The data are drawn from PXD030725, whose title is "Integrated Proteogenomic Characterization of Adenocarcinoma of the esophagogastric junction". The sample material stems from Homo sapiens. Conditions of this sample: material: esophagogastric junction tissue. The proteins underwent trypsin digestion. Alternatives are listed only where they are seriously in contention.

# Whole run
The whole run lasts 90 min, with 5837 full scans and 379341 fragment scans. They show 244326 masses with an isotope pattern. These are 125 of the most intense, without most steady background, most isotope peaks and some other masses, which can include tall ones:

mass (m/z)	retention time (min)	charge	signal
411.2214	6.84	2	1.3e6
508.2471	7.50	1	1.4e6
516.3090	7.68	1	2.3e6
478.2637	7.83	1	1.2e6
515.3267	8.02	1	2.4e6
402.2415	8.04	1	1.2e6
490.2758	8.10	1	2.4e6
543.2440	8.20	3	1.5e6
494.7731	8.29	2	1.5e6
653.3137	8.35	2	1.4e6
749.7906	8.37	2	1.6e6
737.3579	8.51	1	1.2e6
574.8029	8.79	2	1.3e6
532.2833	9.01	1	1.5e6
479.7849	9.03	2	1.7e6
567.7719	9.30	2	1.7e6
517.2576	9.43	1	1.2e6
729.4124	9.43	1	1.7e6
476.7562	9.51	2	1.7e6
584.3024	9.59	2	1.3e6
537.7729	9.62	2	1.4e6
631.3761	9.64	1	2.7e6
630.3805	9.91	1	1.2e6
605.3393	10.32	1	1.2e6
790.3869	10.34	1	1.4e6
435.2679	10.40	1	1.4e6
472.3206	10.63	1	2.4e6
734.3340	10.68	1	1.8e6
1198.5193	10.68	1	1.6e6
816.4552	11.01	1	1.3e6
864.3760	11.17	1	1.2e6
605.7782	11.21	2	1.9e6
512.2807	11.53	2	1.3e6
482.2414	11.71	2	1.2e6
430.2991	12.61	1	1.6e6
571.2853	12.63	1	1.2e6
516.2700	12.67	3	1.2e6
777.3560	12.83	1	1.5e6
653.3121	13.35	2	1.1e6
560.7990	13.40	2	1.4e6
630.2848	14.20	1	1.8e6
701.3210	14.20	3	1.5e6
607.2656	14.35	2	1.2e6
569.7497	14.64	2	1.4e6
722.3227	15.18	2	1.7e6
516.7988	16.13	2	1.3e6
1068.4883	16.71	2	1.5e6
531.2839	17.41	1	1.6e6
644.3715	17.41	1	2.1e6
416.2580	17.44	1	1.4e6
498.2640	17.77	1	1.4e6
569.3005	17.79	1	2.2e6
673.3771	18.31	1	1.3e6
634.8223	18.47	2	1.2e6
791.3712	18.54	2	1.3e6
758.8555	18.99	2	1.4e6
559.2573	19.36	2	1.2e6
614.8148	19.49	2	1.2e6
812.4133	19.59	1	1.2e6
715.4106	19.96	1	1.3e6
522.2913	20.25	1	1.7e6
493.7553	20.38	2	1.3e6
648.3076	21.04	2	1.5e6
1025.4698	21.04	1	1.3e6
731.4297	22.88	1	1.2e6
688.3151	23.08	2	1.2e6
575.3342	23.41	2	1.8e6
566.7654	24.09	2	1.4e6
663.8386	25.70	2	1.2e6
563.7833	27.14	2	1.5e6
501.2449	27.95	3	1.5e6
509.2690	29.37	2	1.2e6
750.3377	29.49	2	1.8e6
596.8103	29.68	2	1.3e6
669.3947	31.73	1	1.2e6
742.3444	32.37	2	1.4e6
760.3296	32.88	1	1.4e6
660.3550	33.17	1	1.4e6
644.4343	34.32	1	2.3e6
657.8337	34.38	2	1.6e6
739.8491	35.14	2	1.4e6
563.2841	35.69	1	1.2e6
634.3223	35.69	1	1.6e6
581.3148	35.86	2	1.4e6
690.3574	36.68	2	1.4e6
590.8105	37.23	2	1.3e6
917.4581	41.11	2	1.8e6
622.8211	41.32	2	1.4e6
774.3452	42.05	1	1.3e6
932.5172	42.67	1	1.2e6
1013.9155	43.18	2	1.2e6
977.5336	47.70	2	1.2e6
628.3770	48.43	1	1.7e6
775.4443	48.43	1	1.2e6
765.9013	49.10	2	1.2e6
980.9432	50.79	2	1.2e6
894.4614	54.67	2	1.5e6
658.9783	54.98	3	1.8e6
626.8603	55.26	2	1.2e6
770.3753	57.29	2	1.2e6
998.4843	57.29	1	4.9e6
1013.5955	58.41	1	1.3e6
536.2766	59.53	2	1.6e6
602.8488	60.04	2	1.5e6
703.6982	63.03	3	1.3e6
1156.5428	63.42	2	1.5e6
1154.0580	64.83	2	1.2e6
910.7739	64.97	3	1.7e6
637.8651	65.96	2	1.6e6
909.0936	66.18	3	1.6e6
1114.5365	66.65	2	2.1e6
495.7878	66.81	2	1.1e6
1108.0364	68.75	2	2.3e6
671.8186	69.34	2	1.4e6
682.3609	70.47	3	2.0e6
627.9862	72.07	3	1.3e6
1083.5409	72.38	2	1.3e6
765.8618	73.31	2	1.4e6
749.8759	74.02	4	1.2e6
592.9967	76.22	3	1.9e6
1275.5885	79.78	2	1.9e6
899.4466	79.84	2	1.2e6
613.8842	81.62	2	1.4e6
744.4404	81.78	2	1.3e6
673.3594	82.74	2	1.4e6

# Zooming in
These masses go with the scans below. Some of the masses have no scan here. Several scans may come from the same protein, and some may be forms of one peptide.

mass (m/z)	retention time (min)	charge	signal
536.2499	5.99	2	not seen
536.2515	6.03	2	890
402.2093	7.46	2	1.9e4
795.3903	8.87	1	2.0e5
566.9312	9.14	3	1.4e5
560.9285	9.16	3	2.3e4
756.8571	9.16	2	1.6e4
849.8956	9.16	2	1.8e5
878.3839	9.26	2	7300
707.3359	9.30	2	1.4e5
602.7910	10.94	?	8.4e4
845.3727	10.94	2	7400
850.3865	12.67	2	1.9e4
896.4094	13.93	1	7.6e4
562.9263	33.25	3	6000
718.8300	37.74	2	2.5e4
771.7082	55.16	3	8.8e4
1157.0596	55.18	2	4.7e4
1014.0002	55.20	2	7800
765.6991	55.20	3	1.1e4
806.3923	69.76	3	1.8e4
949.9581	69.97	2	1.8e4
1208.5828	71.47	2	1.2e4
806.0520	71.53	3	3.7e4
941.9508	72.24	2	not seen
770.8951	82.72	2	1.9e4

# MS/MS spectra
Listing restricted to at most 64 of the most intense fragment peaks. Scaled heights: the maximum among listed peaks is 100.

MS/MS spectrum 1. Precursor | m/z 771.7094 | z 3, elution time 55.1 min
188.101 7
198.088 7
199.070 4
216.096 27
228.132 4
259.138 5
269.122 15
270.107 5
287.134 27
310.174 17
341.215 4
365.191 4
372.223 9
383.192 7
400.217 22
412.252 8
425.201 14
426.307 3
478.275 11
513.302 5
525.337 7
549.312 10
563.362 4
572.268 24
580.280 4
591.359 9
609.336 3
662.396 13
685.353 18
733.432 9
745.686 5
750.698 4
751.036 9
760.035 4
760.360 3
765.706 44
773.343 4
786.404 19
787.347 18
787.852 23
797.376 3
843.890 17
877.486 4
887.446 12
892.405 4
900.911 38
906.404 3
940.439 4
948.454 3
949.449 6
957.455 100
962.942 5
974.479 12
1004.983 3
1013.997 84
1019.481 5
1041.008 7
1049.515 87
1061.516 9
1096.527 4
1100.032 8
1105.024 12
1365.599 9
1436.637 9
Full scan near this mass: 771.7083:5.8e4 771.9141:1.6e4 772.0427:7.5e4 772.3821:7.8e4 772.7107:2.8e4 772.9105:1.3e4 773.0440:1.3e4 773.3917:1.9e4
Annotation: 310.174 -> y2+, 425.201 -> y3+, 572.268 -> y4+, 685.353 -> y5+, 786.404 -> y6+, 887.446 -> y7+, 974.479 -> y8+, 1061.516 -> y9+, 1365.599 -> y12+, 1436.637 -> y13+, 787.347 -> y14++, 843.890 -> y15++, 900.911 -> y16++, 957.455 -> y17++, 1013.997 -> y18++, 1049.515 -> y19++, 1100.032 -> y20++, 216.096 -> b2+, 287.134 -> b3+, 400.217 -> b4+, 513.302 -> b5+, 877.486 -> b8+, 892.405 -> y16-NH3++, 948.454 -> y17-H2O++, 1004.983 -> y18-H2O++, 1041.008 -> y19-NH3++, 198.088 -> b2-H2O+, 199.070 -> b2-NH3+, 269.122 -> b3-H2O+, 270.107 -> b3-NH3+, 383.192 -> b4-NH3+, 609.336 -> b6-H2O+, 188.101 -> a2+, 259.138 -> a3+, 372.223 -> a4+, 765.706 -> p-H2O+++, 228.132 -> int IN, 341.215 -> int IIN, 365.191 -> int NIH, 412.252 -> int AIIN, 478.275 -> int INIH, 787.852 -> y14++ 13C
Assignment: NTAIINIHAGSC[Carbamidomethyl]SSTTIFDYK
Match probability: 0.99
Source protein: Gastrokine-2 (GKN2, Q86XP6)

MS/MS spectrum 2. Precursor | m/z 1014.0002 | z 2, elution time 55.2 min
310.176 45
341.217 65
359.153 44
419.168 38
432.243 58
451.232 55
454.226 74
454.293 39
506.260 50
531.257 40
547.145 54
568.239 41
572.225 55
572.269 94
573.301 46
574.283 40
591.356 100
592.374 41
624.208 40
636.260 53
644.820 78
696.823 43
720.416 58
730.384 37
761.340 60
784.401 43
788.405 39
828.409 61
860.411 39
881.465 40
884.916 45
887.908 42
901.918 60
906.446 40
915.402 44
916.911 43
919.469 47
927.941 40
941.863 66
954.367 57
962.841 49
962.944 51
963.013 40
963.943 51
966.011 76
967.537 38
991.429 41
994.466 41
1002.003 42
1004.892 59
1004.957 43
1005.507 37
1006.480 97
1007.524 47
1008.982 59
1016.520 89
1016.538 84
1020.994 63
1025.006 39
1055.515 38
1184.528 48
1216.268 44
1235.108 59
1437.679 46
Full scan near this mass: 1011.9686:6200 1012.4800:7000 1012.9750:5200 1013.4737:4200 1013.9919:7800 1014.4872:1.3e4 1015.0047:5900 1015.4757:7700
Annotation: 310.176 -> y2+, 572.269 -> y4+, 531.257 -> y9++, 341.217 -> b3+, 454.293 -> b4+, 591.356 -> b5+
Assignment: IINIHAGSC[Carbamidomethyl]SSTTIFDYK
Match probability: 0.30
Other candidates: none of these 0.70
Source protein: Gastrokine-2 (GKN2, Q86XP6), if the peptide is right

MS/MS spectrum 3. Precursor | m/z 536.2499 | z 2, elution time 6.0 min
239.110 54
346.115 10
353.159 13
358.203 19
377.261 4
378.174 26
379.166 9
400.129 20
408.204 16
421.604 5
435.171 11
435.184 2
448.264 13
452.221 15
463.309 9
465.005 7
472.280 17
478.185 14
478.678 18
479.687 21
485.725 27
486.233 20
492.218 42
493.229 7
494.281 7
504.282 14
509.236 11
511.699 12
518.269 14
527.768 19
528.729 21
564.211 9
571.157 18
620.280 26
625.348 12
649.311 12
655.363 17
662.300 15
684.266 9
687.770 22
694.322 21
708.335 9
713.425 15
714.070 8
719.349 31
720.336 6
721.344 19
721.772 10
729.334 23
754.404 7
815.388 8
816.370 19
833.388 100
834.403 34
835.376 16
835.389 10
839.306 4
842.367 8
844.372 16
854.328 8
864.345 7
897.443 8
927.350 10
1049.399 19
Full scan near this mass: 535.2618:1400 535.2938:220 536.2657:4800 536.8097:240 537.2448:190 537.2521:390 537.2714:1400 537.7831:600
Annotation: 378.174 -> y3+, 492.218 -> y5+, 620.280 -> y7+, 719.349 -> y8+, 833.388 -> y9+, 485.725 -> y10++, 239.110 -> b2+, 353.159 -> b3+, 452.221 -> b4+, 509.236 -> b5+, 694.322 -> b8+, 816.370 -> y9-NH3+, 346.115 -> int AGGC[Carbamidomethyl]
Assignment: THNVGAGGC[Carbamidomethyl]AK
Match probability: 0.99
Source protein: Gastrokine-2 (GKN2, Q86XP6)

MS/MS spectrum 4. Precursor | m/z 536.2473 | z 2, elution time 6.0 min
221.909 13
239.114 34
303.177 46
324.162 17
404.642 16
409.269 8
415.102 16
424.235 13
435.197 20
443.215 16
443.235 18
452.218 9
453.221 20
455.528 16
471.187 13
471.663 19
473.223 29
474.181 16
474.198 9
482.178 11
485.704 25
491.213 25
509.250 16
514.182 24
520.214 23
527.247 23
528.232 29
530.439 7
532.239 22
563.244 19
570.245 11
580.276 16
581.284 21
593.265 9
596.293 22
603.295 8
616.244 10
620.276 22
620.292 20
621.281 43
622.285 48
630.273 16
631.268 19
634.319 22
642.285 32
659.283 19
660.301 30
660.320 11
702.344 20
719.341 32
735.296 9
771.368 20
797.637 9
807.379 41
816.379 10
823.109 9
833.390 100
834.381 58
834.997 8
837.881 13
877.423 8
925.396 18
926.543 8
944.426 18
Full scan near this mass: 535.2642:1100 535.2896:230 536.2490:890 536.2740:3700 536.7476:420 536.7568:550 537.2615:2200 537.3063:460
The same precursor as scan 3 and at about the same time. The peaks in common include scan 3's b2+, b4+, y7+, y8+ and y9+.
Annotation: 435.197 -> y4+, 620.276 -> y7+, 719.341 -> y8+, 833.390 -> y9+, 239.114 -> b2+, 452.218 -> b4+, 509.250 -> b5+, 580.276 -> b6+, 925.396 -> b10+, 816.379 -> y9-NH3+, 563.244 -> b6-NH3+, 527.247 -> p-H2O++
Assignment: THNVGAGGC[Carbamidomethyl]AK
Match probability: 0.99
Source protein: Gastrokine-2 (GKN2, Q86XP6)

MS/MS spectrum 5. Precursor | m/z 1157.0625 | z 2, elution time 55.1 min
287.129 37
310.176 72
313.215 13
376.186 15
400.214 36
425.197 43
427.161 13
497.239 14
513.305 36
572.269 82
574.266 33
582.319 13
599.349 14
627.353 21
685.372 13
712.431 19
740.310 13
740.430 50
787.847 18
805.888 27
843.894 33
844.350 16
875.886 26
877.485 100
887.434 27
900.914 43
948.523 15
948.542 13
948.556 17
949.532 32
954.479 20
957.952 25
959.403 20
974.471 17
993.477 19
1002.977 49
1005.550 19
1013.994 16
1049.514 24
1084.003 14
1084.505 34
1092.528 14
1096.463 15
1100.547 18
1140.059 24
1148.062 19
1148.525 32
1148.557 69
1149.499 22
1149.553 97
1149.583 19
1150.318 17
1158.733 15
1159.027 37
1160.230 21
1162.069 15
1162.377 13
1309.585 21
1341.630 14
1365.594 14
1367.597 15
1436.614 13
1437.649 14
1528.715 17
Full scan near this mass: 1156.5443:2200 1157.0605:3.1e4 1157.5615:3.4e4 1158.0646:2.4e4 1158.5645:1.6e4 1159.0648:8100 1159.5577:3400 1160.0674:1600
Same neutral mass as scan 1, in a different charge state and at about the same time. Recurring here: scan 1's y7+, y8+, y12+, y13+, y15++, y16++, y18++ and y19++.
Annotation: 310.176 -> y2+, 425.197 -> y3+, 572.269 -> y4+, 887.434 -> y7+, 974.471 -> y8+, 1365.594 -> y12+, 1436.614 -> y13+, 843.894 -> y15++, 900.914 -> y16++, 1013.994 -> y18++, 1049.514 -> y19++, 287.129 -> b3+, 400.214 -> b4+, 513.305 -> b5+, 627.353 -> b6+, 740.430 -> b7+, 877.485 -> b8+, 948.523 -> b9+, 1005.550 -> b10+, 1084.003 -> b20++, 805.888 -> b16-H2O++, 993.477 -> b19-H2O++, 599.349 -> a6+, 712.431 -> a7+, 1148.062 -> p-H2O++, 1148.557 -> p-NH3++, 376.186 -> int IFD, 1084.505 -> b20++ 13C
Assignment: NTAIINIHAGSC[Carbamidomethyl]SSTTIFDYK
Match probability: 0.99
Source protein: Gastrokine-2 (GKN2, Q86XP6)

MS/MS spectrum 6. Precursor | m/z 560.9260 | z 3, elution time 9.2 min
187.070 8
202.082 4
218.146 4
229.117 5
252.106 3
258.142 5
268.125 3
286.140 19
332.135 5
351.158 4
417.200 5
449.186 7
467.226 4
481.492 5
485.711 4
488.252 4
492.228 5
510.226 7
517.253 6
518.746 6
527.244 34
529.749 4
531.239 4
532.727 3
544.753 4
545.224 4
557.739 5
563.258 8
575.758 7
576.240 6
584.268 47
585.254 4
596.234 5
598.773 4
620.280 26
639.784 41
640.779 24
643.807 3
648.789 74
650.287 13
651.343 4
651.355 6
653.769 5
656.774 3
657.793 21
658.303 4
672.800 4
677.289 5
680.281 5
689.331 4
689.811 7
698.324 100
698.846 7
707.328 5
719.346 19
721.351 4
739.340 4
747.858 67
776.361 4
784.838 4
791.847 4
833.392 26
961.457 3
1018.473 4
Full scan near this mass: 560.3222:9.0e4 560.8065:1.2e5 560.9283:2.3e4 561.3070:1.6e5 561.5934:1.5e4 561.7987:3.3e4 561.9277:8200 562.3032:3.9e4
Against scan 3, this peptide measures about 609.27 Da heavier. Recurring here: scan 3's y5+, y7+, y8+ and y9+.
Annotation: 218.146 -> y2+, 492.228 -> y5+, 563.258 -> y6+, 620.280 -> y7+, 719.346 -> y8+, 833.392 -> y9+, 417.200 -> y9++, 527.244 -> y11++, 584.268 -> y12++, 648.789 -> y13++, 698.324 -> y14++, 747.858 -> y15++, 187.070 -> b2+, 286.140 -> b3+, 575.758 -> y12-NH3++, 639.784 -> y13-H2O++, 689.811 -> y14-NH3++, 739.340 -> y15-NH3++, 268.125 -> b3-H2O+, 258.142 -> a3+, 229.117 -> int EV, 449.186 -> int NT[Dehydrated]HN
Assignment: GEVVENT[Dehydrated]HNVGAGGC[Carbamidomethyl]AK
Match probability: 0.85
Other candidates: none of these 0.15
Source protein: Gastrokine-2 (GKN2, Q86XP6)

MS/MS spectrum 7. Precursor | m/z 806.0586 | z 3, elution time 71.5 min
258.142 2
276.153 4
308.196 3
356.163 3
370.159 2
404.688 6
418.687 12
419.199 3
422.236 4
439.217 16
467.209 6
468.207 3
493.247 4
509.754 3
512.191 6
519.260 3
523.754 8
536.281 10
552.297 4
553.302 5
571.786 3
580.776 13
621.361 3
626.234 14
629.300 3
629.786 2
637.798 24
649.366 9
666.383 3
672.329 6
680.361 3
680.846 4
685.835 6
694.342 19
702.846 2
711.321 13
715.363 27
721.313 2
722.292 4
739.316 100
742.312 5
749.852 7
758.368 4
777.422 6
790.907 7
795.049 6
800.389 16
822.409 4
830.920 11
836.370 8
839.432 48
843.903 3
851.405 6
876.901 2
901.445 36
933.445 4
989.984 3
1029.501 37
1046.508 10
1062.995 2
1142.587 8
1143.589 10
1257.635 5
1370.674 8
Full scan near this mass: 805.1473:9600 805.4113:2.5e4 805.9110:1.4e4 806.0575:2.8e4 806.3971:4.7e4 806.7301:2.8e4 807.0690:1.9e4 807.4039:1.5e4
Annotation: 276.153 -> y2+, 439.217 -> y3+, 552.297 -> y4+, 715.363 -> y5+, 901.445 -> y6+, 1029.501 -> y7+, 1142.587 -> y8+, 1370.674 -> y10+, 685.835 -> y10++, 790.907 -> y12++, 839.432 -> y13++, 512.191 -> b4+, 626.234 -> b5+, 739.316 -> b6+, 370.159 -> b6++, 836.370 -> b7+, 418.687 -> b7++, 467.209 -> b8++, 1046.508 -> b9+, 523.754 -> b9++, 580.776 -> b10++, 637.798 -> b11++, 694.342 -> b12++, 758.368 -> b13++, 851.405 -> b14++, 258.142 -> y2-H2O+, 830.920 -> y13-NH3++, 721.313 -> b6-H2O+, 722.292 -> b6-NH3+, 749.852 -> b13-NH3++, 711.321 -> a6+, 800.389 -> p-NH3+++, 308.196 -> int IPP, 422.236 -> int NIPP, 493.247 -> int HQNI, 536.281 -> int PPLNN, 649.366 -> int PPLNNL, 1143.589 -> y8+ 13C
Assignment: MDHQNIPPLNNLQWYIYEK
Match probability: 0.99
Source protein: Gastrokine-2 (GKN2, Q86XP6)

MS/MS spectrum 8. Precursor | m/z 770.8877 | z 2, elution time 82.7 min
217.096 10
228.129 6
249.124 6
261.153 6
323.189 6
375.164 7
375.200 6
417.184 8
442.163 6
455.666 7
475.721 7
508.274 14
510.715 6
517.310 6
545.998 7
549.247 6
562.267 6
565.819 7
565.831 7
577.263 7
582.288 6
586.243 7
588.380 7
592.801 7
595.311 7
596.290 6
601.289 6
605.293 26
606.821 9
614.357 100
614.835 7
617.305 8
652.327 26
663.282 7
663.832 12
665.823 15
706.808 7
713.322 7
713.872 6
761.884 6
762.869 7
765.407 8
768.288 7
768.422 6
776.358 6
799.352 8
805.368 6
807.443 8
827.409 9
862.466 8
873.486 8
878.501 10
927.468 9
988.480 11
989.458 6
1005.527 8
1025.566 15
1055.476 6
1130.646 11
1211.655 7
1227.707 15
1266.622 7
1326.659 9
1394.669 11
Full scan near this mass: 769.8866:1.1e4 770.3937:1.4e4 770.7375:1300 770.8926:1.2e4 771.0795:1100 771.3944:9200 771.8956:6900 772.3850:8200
Annotation: 508.274 -> y4+, 595.311 -> y5+, 652.327 -> y6+, 765.407 -> y7+, 878.501 -> y8+, 1025.566 -> y9+, 1211.655 -> y10+, 1326.659 -> y11+, 663.832 -> y11++, 663.282 -> b5+, 776.358 -> b6+, 1394.669 -> b12+, 761.884 -> p-H2O++, 562.267 -> int DWFL
Assignment: DVDWFLLGSPIEK with a sodium ion in place of a proton (+21.982 Da); the site is not settled
Match probability: 0.90
Source protein: Gastrokine-2 (GKN2, Q86XP6)

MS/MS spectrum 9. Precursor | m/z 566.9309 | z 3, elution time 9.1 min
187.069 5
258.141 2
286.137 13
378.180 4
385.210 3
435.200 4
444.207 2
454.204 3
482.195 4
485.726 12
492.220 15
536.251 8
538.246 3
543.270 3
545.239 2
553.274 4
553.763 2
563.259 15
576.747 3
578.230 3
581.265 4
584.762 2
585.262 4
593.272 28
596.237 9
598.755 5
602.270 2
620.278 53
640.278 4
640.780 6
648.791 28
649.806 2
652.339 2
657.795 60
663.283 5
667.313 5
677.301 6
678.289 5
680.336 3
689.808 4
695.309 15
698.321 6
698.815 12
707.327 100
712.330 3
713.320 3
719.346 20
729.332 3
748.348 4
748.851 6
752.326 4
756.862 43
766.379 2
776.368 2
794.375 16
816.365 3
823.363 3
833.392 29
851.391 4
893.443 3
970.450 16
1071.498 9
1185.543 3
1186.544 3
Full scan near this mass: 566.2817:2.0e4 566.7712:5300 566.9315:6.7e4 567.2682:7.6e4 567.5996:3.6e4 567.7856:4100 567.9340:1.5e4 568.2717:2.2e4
Compared with scan 6, this peptide measures about 18.01 Da heavier. The peaks in common include scan 6's b2+, b3+, y5+, y6+, y7+, y8+ and y9+. Moved by the same mass, divided by the ion's charge: that scan's y11++ to 536.251, y12++ to 593.272, y13++ to 657.795, y14++ to 707.327, y15++ to 756.862.
Annotation: 378.180 -> y3+, 435.200 -> y4+, 492.220 -> y5+, 563.259 -> y6+, 620.278 -> y7+, 719.346 -> y8+, 833.392 -> y9+, 970.450 -> y10+, 485.726 -> y10++, 1071.498 -> y11+, 536.251 -> y11++, 1185.543 -> y12+, 593.272 -> y12++, 657.795 -> y13++, 707.327 -> y14++, 756.862 -> y15++, 187.069 -> b2+, 286.137 -> b3+, 385.210 -> b4+, 729.332 -> b7+, 816.365 -> y9-NH3+, 584.762 -> y12-NH3++, 648.791 -> y13-H2O++, 698.321 -> y14-H2O++, 698.815 -> y14-NH3++, 748.348 -> y15-NH3++, 258.141 -> a3+, 444.207 -> int VENT, 482.195 -> int ENTH, 748.851 -> y15-NH3++ 13C, 1186.544 -> y12+ 13C
Assignment: GEVVENTHNVGAGGC[Carbamidomethyl]AK
Match probability: 0.99
Source protein: Gastrokine-2 (GKN2, Q86XP6)

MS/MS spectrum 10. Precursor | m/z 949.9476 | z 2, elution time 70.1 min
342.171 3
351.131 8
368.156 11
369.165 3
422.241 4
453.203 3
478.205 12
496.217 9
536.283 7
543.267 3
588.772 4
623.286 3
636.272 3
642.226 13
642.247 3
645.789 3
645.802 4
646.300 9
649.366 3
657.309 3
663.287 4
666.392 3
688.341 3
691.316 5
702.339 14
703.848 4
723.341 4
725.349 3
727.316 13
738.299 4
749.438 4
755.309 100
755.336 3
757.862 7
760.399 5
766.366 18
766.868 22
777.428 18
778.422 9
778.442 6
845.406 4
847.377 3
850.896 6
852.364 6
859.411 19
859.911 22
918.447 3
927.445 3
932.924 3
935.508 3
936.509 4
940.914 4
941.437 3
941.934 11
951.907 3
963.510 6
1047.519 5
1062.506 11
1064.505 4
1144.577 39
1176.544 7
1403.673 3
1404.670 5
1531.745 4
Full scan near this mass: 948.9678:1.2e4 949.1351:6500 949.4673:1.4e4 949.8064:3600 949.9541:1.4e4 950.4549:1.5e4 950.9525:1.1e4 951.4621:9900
Annotation: 368.156 -> y2+, 496.217 -> y3+, 723.341 -> y5+, 1047.519 -> y8+, 1144.577 -> y9+, 642.226 -> b5+, 755.309 -> b6+, 852.364 -> b7+, 1062.506 -> b9+, 1176.544 -> b10+, 588.772 -> b10++, 645.802 -> b11++, 1403.673 -> b12+, 702.339 -> b12++, 1531.745 -> b13+, 766.366 -> b13++, 859.411 -> b14++, 478.205 -> y3-H2O+, 691.316 -> b6-CH4SO+, 738.299 -> b6-NH3+, 757.862 -> b13-NH3++, 850.896 -> b14-NH3++, 727.316 -> a6+, 941.437 -> p-NH3++, 422.241 -> int NIPP, 536.283 -> int PPLNN, 649.366 -> int PPLNNL, 766.868 -> b13++ 13C, 859.911 -> b14++ 13C, 1404.670 -> b12+ 13C
Assignment: M[Oxidation]DHQNIPPLNNLQWY
Match probability: 0.98
Source protein: Gastrokine-2 (GKN2, Q86XP6)

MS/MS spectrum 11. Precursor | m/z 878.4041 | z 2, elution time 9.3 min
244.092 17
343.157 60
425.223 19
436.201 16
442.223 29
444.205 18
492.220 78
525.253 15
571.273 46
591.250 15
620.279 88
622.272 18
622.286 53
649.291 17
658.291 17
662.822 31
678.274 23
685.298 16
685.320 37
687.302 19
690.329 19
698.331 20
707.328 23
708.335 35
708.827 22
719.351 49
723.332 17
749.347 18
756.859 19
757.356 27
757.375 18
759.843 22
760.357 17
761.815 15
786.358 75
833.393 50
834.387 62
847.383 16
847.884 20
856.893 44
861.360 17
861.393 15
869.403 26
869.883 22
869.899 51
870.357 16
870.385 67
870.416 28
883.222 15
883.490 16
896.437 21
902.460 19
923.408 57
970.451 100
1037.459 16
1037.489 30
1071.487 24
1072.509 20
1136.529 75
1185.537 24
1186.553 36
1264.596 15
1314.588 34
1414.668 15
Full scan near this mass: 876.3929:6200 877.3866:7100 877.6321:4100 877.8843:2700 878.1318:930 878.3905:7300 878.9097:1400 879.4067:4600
Against scan 9, this peptide measures about 57.02 Da heavier. Shared peaks include that scan's y7+, y8+, y9+, y10+, y11+, y12+, y14++ and y15++. Shifted by that mass: scan 9's b2+ to 244.092, b3+ to 343.157, b4+ to 442.223, b7+ to 786.358.
Annotation: 492.220 -> y5+, 620.279 -> y7+, 719.351 -> y8+, 833.393 -> y9+, 970.451 -> y10+, 1071.487 -> y11+, 1185.537 -> y12+, 1314.588 -> y13+, 707.328 -> y14++, 756.859 -> y15++, 244.092 -> b2+, 343.157 -> b3+, 442.223 -> b4+, 571.273 -> b5+, 685.320 -> b6+, 786.358 -> b7+, 923.408 -> b8+, 1037.459 -> b9+, 1136.529 -> b10+, 1264.596 -> b12+, 649.291 -> y13-NH3++, 698.331 -> y14-H2O++, 869.403 -> p-H2O++, 869.899 -> p-NH3++, 444.205 -> int VENT, 757.356 -> y15++ 13C
Assignment: [Carbamidomethyl]-GEVVENTHNVGAGGC[Carbamidomethyl]AK
Match probability: 0.75
Other candidates: none of these 0.25
Source protein: Gastrokine-2 (GKN2, Q86XP6), if the peptide is right

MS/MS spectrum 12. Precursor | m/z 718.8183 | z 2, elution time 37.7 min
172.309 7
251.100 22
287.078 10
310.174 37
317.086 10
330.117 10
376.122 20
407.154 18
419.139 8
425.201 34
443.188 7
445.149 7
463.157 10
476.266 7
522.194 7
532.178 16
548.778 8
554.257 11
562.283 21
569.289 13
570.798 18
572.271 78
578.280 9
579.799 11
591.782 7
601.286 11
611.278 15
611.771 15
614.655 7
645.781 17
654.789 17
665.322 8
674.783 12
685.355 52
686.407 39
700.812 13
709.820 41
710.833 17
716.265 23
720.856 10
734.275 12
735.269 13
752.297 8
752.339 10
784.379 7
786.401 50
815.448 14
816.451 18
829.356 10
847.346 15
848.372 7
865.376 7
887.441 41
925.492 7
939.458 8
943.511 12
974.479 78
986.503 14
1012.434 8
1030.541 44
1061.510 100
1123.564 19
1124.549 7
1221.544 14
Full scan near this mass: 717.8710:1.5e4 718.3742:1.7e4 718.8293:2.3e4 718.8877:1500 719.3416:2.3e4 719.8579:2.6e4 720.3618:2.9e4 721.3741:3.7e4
Against scan 1, this peptide measures about 876.48 Da lighter. Recurring here: scan 1's y2+, y3+, y4+, y5+, y6+, y7+, y8+ and y9+. Shifted by that mass, divided by the ion's charge: that scan's y19++ to 611.278 (y10++ here).
Annotation: 310.174 -> y2+, 425.201 -> y3+, 572.271 -> y4+, 685.355 -> y5+, 786.401 -> y6+, 887.441 -> y7+, 974.479 -> y8+, 1061.510 -> y9+, 1221.544 -> y10+, 611.278 -> y10++, 654.789 -> y11++, 376.122 -> b4+, 463.157 -> b5+, 752.297 -> b8+, 865.376 -> b9+, 1012.434 -> b10+, 554.257 -> y4-H2O+, 645.781 -> y11-H2O++, 674.783 -> y12-NH3++, 445.149 -> b5-H2O+, 532.178 -> b6-H2O+, 734.275 -> b8-H2O+, 847.346 -> b9-H2O+, 709.820 -> p-H2O++
Assignment: AGSC[Carbamidomethyl]SSTTIFDYK
Match probability: 0.99
Source protein: Gastrokine-2 (GKN2, Q86XP6)

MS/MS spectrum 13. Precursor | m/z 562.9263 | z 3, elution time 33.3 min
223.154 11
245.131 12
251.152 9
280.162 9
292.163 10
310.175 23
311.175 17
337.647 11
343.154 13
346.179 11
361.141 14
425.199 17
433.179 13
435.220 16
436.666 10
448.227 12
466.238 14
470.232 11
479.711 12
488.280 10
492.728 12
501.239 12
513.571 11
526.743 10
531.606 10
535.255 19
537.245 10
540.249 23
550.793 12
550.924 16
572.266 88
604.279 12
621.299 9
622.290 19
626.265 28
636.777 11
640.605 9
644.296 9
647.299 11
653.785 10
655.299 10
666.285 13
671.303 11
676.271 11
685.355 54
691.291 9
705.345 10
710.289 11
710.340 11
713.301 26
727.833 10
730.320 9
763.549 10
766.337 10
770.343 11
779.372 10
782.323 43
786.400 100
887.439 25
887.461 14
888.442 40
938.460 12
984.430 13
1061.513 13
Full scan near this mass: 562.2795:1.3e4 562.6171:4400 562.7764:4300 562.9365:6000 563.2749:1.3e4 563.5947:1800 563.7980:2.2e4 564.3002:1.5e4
Compared with scan 12, the neutral mass is about 250.14 Da heavier. The peaks in common include that scan's y2+, y3+, y4+, y5+, y6+, y7+ and y9+. Moved by the same mass: that scan's b4+ to 626.265 (b6+ here), b5+ to 713.301 (b7+ here).
Annotation: 310.175 -> y2+, 425.199 -> y3+, 572.266 -> y4+, 685.355 -> y5+, 786.400 -> y6+, 887.461 -> y7+, 1061.513 -> y9+, 251.152 -> b2+, 466.238 -> b5+, 626.265 -> b6+, 713.301 -> b7+, 292.163 -> y2-H2O+, 435.220 -> y7-H2O++, 448.227 -> b5-H2O+, 782.323 -> b8-H2O+, 984.430 -> b10-H2O+, 223.154 -> a2+
Assignment: IHAGSC[Carbamidomethyl]SSTTIFDYK
Match probability: 0.99
Source protein: Gastrokine-2 (GKN2, Q86XP6)

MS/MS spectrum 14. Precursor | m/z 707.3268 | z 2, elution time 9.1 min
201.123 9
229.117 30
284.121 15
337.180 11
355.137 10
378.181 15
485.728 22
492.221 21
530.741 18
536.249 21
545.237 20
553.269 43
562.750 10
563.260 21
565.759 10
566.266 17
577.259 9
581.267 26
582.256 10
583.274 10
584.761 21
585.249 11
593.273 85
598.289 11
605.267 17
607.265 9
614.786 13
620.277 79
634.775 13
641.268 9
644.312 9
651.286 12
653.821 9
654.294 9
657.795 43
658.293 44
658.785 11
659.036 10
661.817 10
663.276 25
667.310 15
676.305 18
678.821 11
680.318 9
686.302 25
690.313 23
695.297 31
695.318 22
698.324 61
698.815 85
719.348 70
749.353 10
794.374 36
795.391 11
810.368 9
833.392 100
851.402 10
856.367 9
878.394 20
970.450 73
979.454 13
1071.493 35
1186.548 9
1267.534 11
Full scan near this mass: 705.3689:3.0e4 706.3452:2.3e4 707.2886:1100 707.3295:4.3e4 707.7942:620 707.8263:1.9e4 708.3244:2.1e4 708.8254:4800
Relative to scan 9, this peptide measures about 285.13 Da lighter. Recurring here: scan 9's y8+, y9+, y10+, y10++, y11+, y11++, y12++ and y13++.
Annotation: 378.181 -> y3+, 492.221 -> y5+, 563.260 -> y6+, 620.277 -> y7+, 719.348 -> y8+, 833.392 -> y9+, 970.450 -> y10+, 485.728 -> y10++, 1071.493 -> y11+, 536.249 -> y11++, 593.273 -> y12++, 657.795 -> y13++, 229.117 -> b2+, 581.267 -> b5+, 695.318 -> b6+, 794.374 -> b7+, 851.402 -> b8+, 979.454 -> b10+, 1267.534 -> b13+, 584.761 -> y12-NH3++, 201.123 -> a2+, 553.269 -> a5+, 667.310 -> a6+, 698.324 -> p-H2O++, 698.815 -> p-NH3++, 658.293 -> y13++ 13C
Assignment: VENTHNVGAGGC[Carbamidomethyl]AK
Match probability: 0.99
Source protein: Gastrokine-2 (GKN2, Q86XP6)

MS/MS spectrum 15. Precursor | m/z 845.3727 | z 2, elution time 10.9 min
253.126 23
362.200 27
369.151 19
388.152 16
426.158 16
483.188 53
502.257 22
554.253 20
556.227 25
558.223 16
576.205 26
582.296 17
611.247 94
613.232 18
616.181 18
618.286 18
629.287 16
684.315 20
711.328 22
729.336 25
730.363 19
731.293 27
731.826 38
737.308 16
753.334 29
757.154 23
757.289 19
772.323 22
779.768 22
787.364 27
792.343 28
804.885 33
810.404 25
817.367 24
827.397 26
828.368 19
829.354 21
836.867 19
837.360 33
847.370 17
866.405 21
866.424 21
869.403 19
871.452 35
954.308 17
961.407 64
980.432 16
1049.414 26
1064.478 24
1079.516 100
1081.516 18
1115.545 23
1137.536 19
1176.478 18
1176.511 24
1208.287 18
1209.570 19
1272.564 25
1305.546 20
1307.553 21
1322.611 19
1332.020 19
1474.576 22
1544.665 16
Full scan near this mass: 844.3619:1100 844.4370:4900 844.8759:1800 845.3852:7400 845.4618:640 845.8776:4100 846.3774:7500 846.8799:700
Compared with scan 9, this peptide measures about 9.04 Da lighter. The peaks in common include scan 9's b7+. Shifted by that mass: scan 9's y4+ to 426.158, y5+ to 483.188, y7+ to 611.247, y10+ to 961.407, y12+ to 1176.511.
Annotation: 369.151 -> y3+, 426.158 -> y4+, 483.188 -> y5+, 611.247 -> y7+, 961.407 -> y10+, 1176.511 -> y12+, 1305.546 -> y13+, 729.336 -> b7+, 866.405 -> b8+, 980.432 -> b9+, 1079.516 -> b10+, 772.323 -> b16++, 711.328 -> b7-H2O+, 836.867 -> p-NH3++
Assignment: GEVVENTHNVGAGGC[Trioxidation]AK
Match probability: 0.65
Other candidates: none of these 0.35
Source protein: Gastrokine-2 (GKN2, Q86XP6), if the peptide is right

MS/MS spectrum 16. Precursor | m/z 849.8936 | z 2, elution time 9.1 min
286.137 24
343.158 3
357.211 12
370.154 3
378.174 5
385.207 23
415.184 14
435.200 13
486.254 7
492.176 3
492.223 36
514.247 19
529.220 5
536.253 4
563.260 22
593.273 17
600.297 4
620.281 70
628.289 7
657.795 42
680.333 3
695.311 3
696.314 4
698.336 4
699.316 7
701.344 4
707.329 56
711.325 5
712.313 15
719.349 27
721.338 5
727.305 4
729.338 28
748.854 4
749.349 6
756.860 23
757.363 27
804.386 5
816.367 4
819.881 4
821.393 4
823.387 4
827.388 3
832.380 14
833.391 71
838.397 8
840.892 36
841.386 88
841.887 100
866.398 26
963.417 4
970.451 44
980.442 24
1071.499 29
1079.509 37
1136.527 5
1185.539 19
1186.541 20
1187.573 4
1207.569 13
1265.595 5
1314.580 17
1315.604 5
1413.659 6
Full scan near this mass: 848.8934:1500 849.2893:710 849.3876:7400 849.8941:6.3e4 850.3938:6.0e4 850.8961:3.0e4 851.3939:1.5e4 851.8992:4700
Same neutral mass as scan 9, in a different charge state and at about the same time. Shared peaks include scan 9's y10+, y11+, y11++, y12+, y12++, y13++, y14++ and y15++.
Annotation: 435.200 -> y4+, 492.223 -> y5+, 563.260 -> y6+, 620.281 -> y7+, 719.349 -> y8+, 833.391 -> y9+, 970.451 -> y10+, 1071.499 -> y11+, 536.253 -> y11++, 1185.539 -> y12+, 593.273 -> y12++, 1314.580 -> y13+, 657.795 -> y13++, 1413.659 -> y14+, 707.329 -> y14++, 756.860 -> y15++, 821.393 -> y16++, 286.137 -> b3+, 385.207 -> b4+, 514.247 -> b5+, 628.289 -> b6+, 729.338 -> b7+, 866.398 -> b8+, 980.442 -> b9+, 1079.509 -> b10+, 1136.527 -> b11+, 1207.569 -> b12+, 816.367 -> y9-NH3+, 711.325 -> b7-H2O+, 712.313 -> b7-NH3+, 963.417 -> b9-NH3+, 357.211 -> a4+, 486.254 -> a5+, 600.297 -> a6+, 701.344 -> a7+, 840.892 -> p-H2O++, 841.386 -> p-NH3++, 343.158 -> int VEN, 757.363 -> y15++ 13C, 841.887 -> p-NH3++ 13C, 1186.541 -> y12+ 13C
Assignment: GEVVENTHNVGAGGC[Carbamidomethyl]AK
Match probability: 0.99
Source protein: Gastrokine-2 (GKN2, Q86XP6)

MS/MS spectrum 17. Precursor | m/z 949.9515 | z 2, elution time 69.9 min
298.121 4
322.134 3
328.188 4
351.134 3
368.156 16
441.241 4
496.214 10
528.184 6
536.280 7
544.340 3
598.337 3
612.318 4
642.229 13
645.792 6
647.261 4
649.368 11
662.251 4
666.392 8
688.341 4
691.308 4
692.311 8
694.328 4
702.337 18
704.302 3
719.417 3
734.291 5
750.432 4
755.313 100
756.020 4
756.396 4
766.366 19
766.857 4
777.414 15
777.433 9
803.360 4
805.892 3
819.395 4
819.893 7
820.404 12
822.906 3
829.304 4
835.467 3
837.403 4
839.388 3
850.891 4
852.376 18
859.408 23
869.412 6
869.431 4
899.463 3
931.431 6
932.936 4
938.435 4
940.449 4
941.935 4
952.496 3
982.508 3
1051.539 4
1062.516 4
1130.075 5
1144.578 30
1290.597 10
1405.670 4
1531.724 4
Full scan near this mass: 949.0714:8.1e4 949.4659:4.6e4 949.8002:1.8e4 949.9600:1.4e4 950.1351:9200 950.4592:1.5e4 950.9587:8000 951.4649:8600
Same precursor as scan 10 and at about the same time. Recurring here: scan 10's b11++, b12++, b13+, b13++, b14++, y2+, y3+ and y9+.
Annotation: 368.156 -> y2+, 496.214 -> y3+, 837.403 -> y6+, 1144.578 -> y9+, 528.184 -> b4+, 642.229 -> b5+, 755.313 -> b6+, 852.376 -> b7+, 1062.516 -> b9+, 1290.597 -> b11+, 645.792 -> b11++, 702.337 -> b12++, 1531.724 -> b13+, 766.366 -> b13++, 859.408 -> b14++, 850.891 -> b14-NH3++, 536.280 -> int PPLNN, 649.368 -> int PPLNNL
Assignment: M[Oxidation]DHQNIPPLNNLQWY
Match probability: 0.98
Source protein: Gastrokine-2 (GKN2, Q86XP6)

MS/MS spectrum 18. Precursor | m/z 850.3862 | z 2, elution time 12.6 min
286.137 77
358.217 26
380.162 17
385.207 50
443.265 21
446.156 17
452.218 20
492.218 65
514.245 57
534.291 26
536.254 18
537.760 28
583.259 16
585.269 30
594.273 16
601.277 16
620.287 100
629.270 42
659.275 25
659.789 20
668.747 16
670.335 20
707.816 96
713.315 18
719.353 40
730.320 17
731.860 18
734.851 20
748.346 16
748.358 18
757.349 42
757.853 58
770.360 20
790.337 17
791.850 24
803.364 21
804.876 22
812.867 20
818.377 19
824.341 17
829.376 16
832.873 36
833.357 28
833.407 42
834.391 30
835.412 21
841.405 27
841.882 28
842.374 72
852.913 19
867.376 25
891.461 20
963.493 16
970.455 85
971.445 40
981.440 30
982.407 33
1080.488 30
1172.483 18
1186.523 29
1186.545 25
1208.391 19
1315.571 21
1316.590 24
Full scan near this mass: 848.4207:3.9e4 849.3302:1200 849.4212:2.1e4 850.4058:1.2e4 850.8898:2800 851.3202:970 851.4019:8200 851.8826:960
Against scan 16, this peptide measures about 0.99 Da heavier. Shared peaks include scan 16's b4+, b5+, y5+, y7+, y8+, y9+, y10+ and y11++. Shifted by that mass: scan 16's b6+ to 629.270, b7+ to 730.320, b8+ to 867.376, b9+ to 981.440, b10+ to 1080.488.
Annotation: 492.218 -> y5+, 620.287 -> y7+, 719.353 -> y8+, 833.407 -> y9+, 970.455 -> y10+, 536.254 -> y11++, 1186.523 -> y12+, 1315.571 -> y13+, 707.816 -> y14++, 757.349 -> y15++, 286.137 -> b3+, 385.207 -> b4+, 514.245 -> b5+, 629.270 -> b6+, 730.320 -> b7+, 867.376 -> b8+, 981.440 -> b9+, 1080.488 -> b10+, 748.346 -> y15-H2O++, 812.867 -> y16-H2O++, 601.277 -> a6+, 841.882 -> p-NH3++, 757.853 -> y15++ 13C
Assignment: GEVVEN[Deamidated]THNVGAGGC[Carbamidomethyl]AK
Match probability: 0.99
Source protein: Gastrokine-2 (GKN2, Q86XP6)

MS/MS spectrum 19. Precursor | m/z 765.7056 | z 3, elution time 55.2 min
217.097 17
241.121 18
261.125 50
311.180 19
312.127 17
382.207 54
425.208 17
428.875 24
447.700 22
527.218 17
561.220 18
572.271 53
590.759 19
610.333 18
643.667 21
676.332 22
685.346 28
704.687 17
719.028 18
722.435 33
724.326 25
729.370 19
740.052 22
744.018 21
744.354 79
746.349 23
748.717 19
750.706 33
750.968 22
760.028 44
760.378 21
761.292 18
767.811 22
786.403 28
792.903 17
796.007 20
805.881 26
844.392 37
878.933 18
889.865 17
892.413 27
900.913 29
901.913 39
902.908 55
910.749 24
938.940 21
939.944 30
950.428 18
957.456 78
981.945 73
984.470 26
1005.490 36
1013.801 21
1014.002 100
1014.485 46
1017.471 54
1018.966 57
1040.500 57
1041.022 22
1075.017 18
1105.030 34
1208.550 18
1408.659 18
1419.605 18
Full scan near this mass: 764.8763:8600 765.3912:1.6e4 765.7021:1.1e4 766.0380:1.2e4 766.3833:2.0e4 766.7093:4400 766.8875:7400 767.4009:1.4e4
Annotation: 425.208 -> y3+, 572.271 -> y4+, 685.346 -> y5+, 786.403 -> y6+, 900.913 -> y16++, 957.456 -> y17++, 1014.002 -> y18++, 676.332 -> y18+++, 382.207 -> b4+, 1408.659 -> b14+, 805.881 -> b16++, 1075.017 -> b20++, 1419.605 -> y13-NH3+, 892.413 -> y16-NH3++, 1005.490 -> y18-NH3++, 1040.500 -> y19-H2O++, 746.349 -> b15-H2O++, 984.470 -> b19-H2O++, 760.028 -> p-NH3+++
Assignment: NT[Dehydrated]AIINIHAGSC[Carbamidomethyl]SSTTIFDYK
Match probability: 0.35
Other candidates: none of these 0.65
Source protein: Gastrokine-2 (GKN2, Q86XP6), if the peptide is right

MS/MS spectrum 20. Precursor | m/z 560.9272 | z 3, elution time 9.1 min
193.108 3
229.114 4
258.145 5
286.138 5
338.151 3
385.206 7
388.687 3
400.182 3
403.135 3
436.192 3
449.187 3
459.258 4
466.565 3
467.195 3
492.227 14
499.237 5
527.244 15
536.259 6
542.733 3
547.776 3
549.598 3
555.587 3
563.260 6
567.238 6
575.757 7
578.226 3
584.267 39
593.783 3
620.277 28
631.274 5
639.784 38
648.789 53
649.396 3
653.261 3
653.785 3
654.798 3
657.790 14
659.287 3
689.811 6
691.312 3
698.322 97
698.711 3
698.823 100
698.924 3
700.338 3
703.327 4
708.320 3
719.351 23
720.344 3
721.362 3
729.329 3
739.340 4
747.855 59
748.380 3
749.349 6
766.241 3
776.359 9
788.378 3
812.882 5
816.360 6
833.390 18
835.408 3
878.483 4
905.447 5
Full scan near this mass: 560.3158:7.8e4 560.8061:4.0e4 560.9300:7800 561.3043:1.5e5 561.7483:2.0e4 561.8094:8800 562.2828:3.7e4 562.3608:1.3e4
Same precursor as scan 6 and at about the same time. The peaks in common include that scan's y7+, y8+, y9+, y11++, y12++, y13++, y14++ and y15++.
Annotation: 492.227 -> y5+, 563.260 -> y6+, 620.277 -> y7+, 719.351 -> y8+, 833.390 -> y9+, 527.244 -> y11++, 584.267 -> y12++, 648.789 -> y13++, 698.322 -> y14++, 747.855 -> y15++, 286.138 -> b3+, 385.206 -> b4+, 816.360 -> y9-NH3+, 575.757 -> y12-NH3++, 639.784 -> y13-H2O++, 689.811 -> y14-NH3++, 739.340 -> y15-NH3++, 258.145 -> a3+, 449.187 -> int NT[Dehydrated]HN, 698.823 -> y14++ 13C
Assignment: GEVVENT[Dehydrated]HNVGAGGC[Carbamidomethyl]AK
Match probability: 0.85
Other candidates: none of these 0.15
Source protein: Gastrokine-2 (GKN2, Q86XP6)

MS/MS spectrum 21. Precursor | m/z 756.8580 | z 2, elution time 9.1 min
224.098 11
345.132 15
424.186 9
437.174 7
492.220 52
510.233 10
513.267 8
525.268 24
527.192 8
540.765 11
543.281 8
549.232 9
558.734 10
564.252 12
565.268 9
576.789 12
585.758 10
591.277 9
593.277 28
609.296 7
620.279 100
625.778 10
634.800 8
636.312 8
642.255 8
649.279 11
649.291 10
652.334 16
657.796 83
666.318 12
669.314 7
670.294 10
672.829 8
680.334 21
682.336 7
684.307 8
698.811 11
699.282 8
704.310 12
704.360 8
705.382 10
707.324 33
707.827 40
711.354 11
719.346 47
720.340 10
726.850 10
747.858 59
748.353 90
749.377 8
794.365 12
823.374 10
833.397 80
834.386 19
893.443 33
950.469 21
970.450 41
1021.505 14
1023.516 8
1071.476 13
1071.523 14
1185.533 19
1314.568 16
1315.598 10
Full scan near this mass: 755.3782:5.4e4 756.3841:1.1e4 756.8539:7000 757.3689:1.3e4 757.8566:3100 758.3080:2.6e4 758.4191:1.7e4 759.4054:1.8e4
Against scan 14, this peptide measures about 99.06 Da heavier. The peaks in common include scan 14's y5+, y7+, y8+, y9+, y10+, y12++ and y13++. Moved by the same mass: scan 14's b5+ to 680.334 (b6+ here), b6+ to 794.365 (b7+ here), b7+ to 893.443 (b8+ here), b8+ to 950.469 (b9+ here).
Annotation: 492.220 -> y5+, 620.279 -> y7+, 719.346 -> y8+, 833.397 -> y9+, 970.450 -> y10+, 1185.533 -> y12+, 593.277 -> y12++, 1314.568 -> y13+, 657.796 -> y13++, 707.324 -> y14++, 543.281 -> b5+, 680.334 -> b6+, 794.365 -> b7+, 893.443 -> b8+, 950.469 -> b9+, 1021.505 -> b10+, 649.279 -> y13-NH3++, 698.811 -> y14-NH3++, 525.268 -> b5-H2O+, 652.334 -> a6+, 747.858 -> p-H2O++, 748.353 -> p-NH3++, 707.827 -> y14++ 13C
Assignment: VVENTHNVGAGGC[Carbamidomethyl]AK
Match probability: 0.99
Source protein: Gastrokine-2 (GKN2, Q86XP6)

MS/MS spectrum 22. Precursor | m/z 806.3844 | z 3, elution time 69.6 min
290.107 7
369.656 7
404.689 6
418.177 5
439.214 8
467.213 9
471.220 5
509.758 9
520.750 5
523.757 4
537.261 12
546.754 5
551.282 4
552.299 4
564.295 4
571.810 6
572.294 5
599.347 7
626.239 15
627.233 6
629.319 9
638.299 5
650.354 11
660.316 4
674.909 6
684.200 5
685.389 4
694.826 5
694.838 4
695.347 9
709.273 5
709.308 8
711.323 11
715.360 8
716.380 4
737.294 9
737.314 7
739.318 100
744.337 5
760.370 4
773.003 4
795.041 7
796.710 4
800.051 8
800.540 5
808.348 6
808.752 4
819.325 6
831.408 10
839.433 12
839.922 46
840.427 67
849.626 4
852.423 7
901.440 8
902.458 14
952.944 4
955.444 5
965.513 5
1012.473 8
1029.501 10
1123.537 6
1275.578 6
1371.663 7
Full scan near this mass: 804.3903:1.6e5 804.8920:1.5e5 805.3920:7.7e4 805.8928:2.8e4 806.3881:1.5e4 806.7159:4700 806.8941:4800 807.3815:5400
Compared with scan 7, the neutral mass is about 0.98 Da heavier. The peaks in common include that scan's b6+, b8++, b9++, y3+, y4+, y5+, y6+ and y7+. Shifted by that mass, divided by the ion's charge: scan 7's b11++ to 638.299, b12++ to 694.838, y10+ to 1371.663, y13++ to 839.922.
Annotation: 439.214 -> y3+, 552.299 -> y4+, 715.360 -> y5+, 901.440 -> y6+, 1029.501 -> y7+, 629.319 -> y9++, 1371.663 -> y10+, 839.922 -> y13++, 626.239 -> b5+, 739.318 -> b6+, 467.213 -> b8++, 523.757 -> b9++, 1275.578 -> b11+, 638.299 -> b11++, 694.838 -> b12++, 1012.473 -> y7-NH3+, 831.408 -> y13-NH3++, 711.323 -> a6+, 471.220 -> int NN[Deamidated]LQ, 537.261 -> int PPLNN[Deamidated], 650.354 -> int PPLNN[Deamidated]L, 840.427 -> y13++ 13C
Assignment: MDHQNIPPLNN[Deamidated]LQWYIYEK
Match probability: 0.50
Other candidates: MDHQNIPPLN[Deamidated]NLQWYIYEK 0.45
Source protein: Gastrokine-2 (GKN2, Q86XP6)

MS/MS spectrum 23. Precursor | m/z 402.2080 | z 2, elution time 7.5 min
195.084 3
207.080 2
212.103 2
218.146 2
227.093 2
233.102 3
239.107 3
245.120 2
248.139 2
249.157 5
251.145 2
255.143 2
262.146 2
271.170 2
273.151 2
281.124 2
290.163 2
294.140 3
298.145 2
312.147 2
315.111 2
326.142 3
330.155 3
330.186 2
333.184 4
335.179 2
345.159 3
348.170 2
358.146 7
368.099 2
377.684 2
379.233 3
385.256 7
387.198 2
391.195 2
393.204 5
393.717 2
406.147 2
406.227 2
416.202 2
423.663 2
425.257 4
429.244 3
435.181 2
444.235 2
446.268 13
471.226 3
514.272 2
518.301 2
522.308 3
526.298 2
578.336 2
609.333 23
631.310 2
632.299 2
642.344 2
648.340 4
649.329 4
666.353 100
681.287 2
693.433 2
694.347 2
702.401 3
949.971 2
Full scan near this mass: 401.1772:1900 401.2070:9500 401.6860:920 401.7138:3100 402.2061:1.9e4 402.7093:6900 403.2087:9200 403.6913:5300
Annotation: 262.146 -> y2+, 333.184 -> y3+, 446.268 -> y4+, 609.333 -> y5+, 666.353 -> y6+, 195.084 -> b2+, 358.146 -> b3+, 471.226 -> b4+, 245.120 -> y2-NH3+, 429.244 -> y4-NH3+, 648.340 -> y6-H2O+, 649.329 -> y6-NH3+, 330.155 -> a3+, 393.204 -> p-H2O++
Assignment: HGYIASR
Match probability: 0.99
Source protein: Gastrokine-2 (GKN2, Q86XP6)

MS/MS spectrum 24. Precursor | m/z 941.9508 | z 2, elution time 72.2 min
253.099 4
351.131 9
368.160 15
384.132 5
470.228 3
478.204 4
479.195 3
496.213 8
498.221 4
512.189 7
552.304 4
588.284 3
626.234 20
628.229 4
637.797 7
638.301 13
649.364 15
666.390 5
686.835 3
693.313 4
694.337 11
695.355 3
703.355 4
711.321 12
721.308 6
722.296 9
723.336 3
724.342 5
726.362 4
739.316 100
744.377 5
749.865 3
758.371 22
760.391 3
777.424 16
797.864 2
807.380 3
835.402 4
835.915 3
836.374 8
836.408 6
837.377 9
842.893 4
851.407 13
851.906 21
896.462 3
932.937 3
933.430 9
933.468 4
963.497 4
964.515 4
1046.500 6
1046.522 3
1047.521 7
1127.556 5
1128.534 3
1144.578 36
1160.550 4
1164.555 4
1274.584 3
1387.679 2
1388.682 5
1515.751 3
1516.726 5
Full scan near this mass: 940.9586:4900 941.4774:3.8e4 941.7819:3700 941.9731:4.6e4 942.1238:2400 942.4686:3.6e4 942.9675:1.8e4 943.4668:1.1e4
Against scan 10, the neutral mass is about 15.99 Da lighter. Shared peaks include that scan's y2+, y3+, y5+, y8+ and y9+. Moved by the same mass: that scan's b5+ to 626.234, b6+ to 739.316, b7+ to 836.374, b9+ to 1046.500, b10+ to 1160.550.
Annotation: 368.160 -> y2+, 496.213 -> y3+, 723.336 -> y5+, 837.377 -> y6+, 1047.521 -> y8+, 1144.578 -> y9+, 384.132 -> b3+, 512.189 -> b4+, 626.234 -> b5+, 739.316 -> b6+, 836.374 -> b7+, 933.430 -> b8+, 1046.500 -> b9+, 1160.550 -> b10+, 1274.584 -> b11+, 637.797 -> b11++, 1387.679 -> b12+, 694.337 -> b12++, 1515.751 -> b13+, 758.371 -> b13++, 851.407 -> b14++, 478.204 -> y3-H2O+, 479.195 -> y3-NH3+, 1127.556 -> y9-NH3+, 721.308 -> b6-H2O+, 722.296 -> b6-NH3+, 749.865 -> b13-NH3++, 842.893 -> b14-NH3++, 711.321 -> a6+, 932.937 -> p-H2O++, 649.364 -> int PPLNNL, 851.906 -> b14++ 13C
Assignment: MDHQNIPPLNNLQWY
Match probability: 0.99
Source protein: Gastrokine-2 (GKN2, Q86XP6)

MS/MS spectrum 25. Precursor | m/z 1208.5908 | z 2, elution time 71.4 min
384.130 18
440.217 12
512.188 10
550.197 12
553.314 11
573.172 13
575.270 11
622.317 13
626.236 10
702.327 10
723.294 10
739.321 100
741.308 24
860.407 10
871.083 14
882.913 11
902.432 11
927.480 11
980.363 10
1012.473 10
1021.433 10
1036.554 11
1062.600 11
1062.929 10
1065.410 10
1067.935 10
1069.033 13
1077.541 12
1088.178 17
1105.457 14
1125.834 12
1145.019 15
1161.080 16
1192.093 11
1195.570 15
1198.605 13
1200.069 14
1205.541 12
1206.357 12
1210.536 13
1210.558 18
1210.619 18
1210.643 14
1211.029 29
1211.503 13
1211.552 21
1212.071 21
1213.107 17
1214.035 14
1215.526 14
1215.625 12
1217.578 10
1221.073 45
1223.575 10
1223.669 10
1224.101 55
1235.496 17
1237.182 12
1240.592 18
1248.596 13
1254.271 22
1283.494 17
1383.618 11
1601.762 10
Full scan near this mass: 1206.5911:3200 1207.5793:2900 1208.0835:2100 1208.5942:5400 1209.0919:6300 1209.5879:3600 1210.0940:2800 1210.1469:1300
The same neutral mass as scan 7, in a different charge state and at about the same time. The peaks in common include that scan's b4+, b5+ and b6+.
Annotation: 384.130 -> b3+, 512.188 -> b4+, 626.236 -> b5+, 739.321 -> b6+, 1012.473 -> y7-NH3+, 1200.069 -> p-NH3++
Assignment: MDHQNIPPLNNLQWYIYEK
Match probability: 0.60
Other candidates: none of these 0.40
Source protein: Gastrokine-2 (GKN2, Q86XP6), if the peptide is right

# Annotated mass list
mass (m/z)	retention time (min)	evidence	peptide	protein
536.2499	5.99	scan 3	THNVGAGGC[Carbamidomethyl]AK	GKN2
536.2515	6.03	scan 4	THNVGAGGC[Carbamidomethyl]AK	GKN2
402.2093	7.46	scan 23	HGYIASR	GKN2
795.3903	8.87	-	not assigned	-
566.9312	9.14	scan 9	GEVVENTHNVGAGGC[Carbamidomethyl]AK	GKN2
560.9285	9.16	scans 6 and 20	GEVVENT[Dehydrated]HNVGAGGC[Carbamidomethyl]AK	GKN2
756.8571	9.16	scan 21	VVENTHNVGAGGC[Carbamidomethyl]AK	GKN2
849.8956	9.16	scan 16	GEVVENTHNVGAGGC[Carbamidomethyl]AK	GKN2
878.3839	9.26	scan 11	[Carbamidomethyl]-GEVVENTHNVGAGGC[Carbamidomethyl]AK (uncertain)	GKN2, if the peptide is right
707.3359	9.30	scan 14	VENTHNVGAGGC[Carbamidomethyl]AK	GKN2
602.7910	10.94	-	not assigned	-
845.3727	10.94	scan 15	GEVVENTHNVGAGGC[Trioxidation]AK (uncertain)	GKN2, if the peptide is right
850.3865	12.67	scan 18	GEVVEN[Deamidated]THNVGAGGC[Carbamidomethyl]AK	GKN2
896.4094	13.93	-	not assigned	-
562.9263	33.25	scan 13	IHAGSC[Carbamidomethyl]SSTTIFDYK	GKN2
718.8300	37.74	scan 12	AGSC[Carbamidomethyl]SSTTIFDYK	GKN2
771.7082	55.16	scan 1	NTAIINIHAGSC[Carbamidomethyl]SSTTIFDYK	GKN2
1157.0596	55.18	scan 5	NTAIINIHAGSC[Carbamidomethyl]SSTTIFDYK	GKN2
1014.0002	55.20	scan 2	IINIHAGSC[Carbamidomethyl]SSTTIFDYK (only a guess)	GKN2, if the peptide is right
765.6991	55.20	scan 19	NT[Dehydrated]AIINIHAGSC[Carbamidomethyl]SSTTIFDYK (only a guess)	GKN2, if the peptide is right
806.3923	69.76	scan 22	MDHQNIPPLNN[Deamidated]LQWYIYEK (site uncertain)	GKN2
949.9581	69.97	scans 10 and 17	M[Oxidation]DHQNIPPLNNLQWY	GKN2
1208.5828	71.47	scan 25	MDHQNIPPLNNLQWYIYEK (uncertain)	GKN2, if the peptide is right
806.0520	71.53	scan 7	MDHQNIPPLNNLQWYIYEK	GKN2
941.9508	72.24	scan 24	MDHQNIPPLNNLQWY	GKN2
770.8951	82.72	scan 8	DVDWFLLGSPIEK, carrying a sodium ion in place of a proton (+21.982 Da) at an undetermined site	GKN2

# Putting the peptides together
- Scans 1, 3, 4, 5, 6, 7, 8, 9, 10, 12, 13, 14, 16, 17, 18, 20, 21, 22, 23 and 24: 11 peptides of Gastrokine-2 (GKN2, Q86XP6). These scans cover residues 47-74, 86-104, 129-141 and 151-167 of its 184 residues. Scans 2, 11, 15, 19 and 25 may belong here too.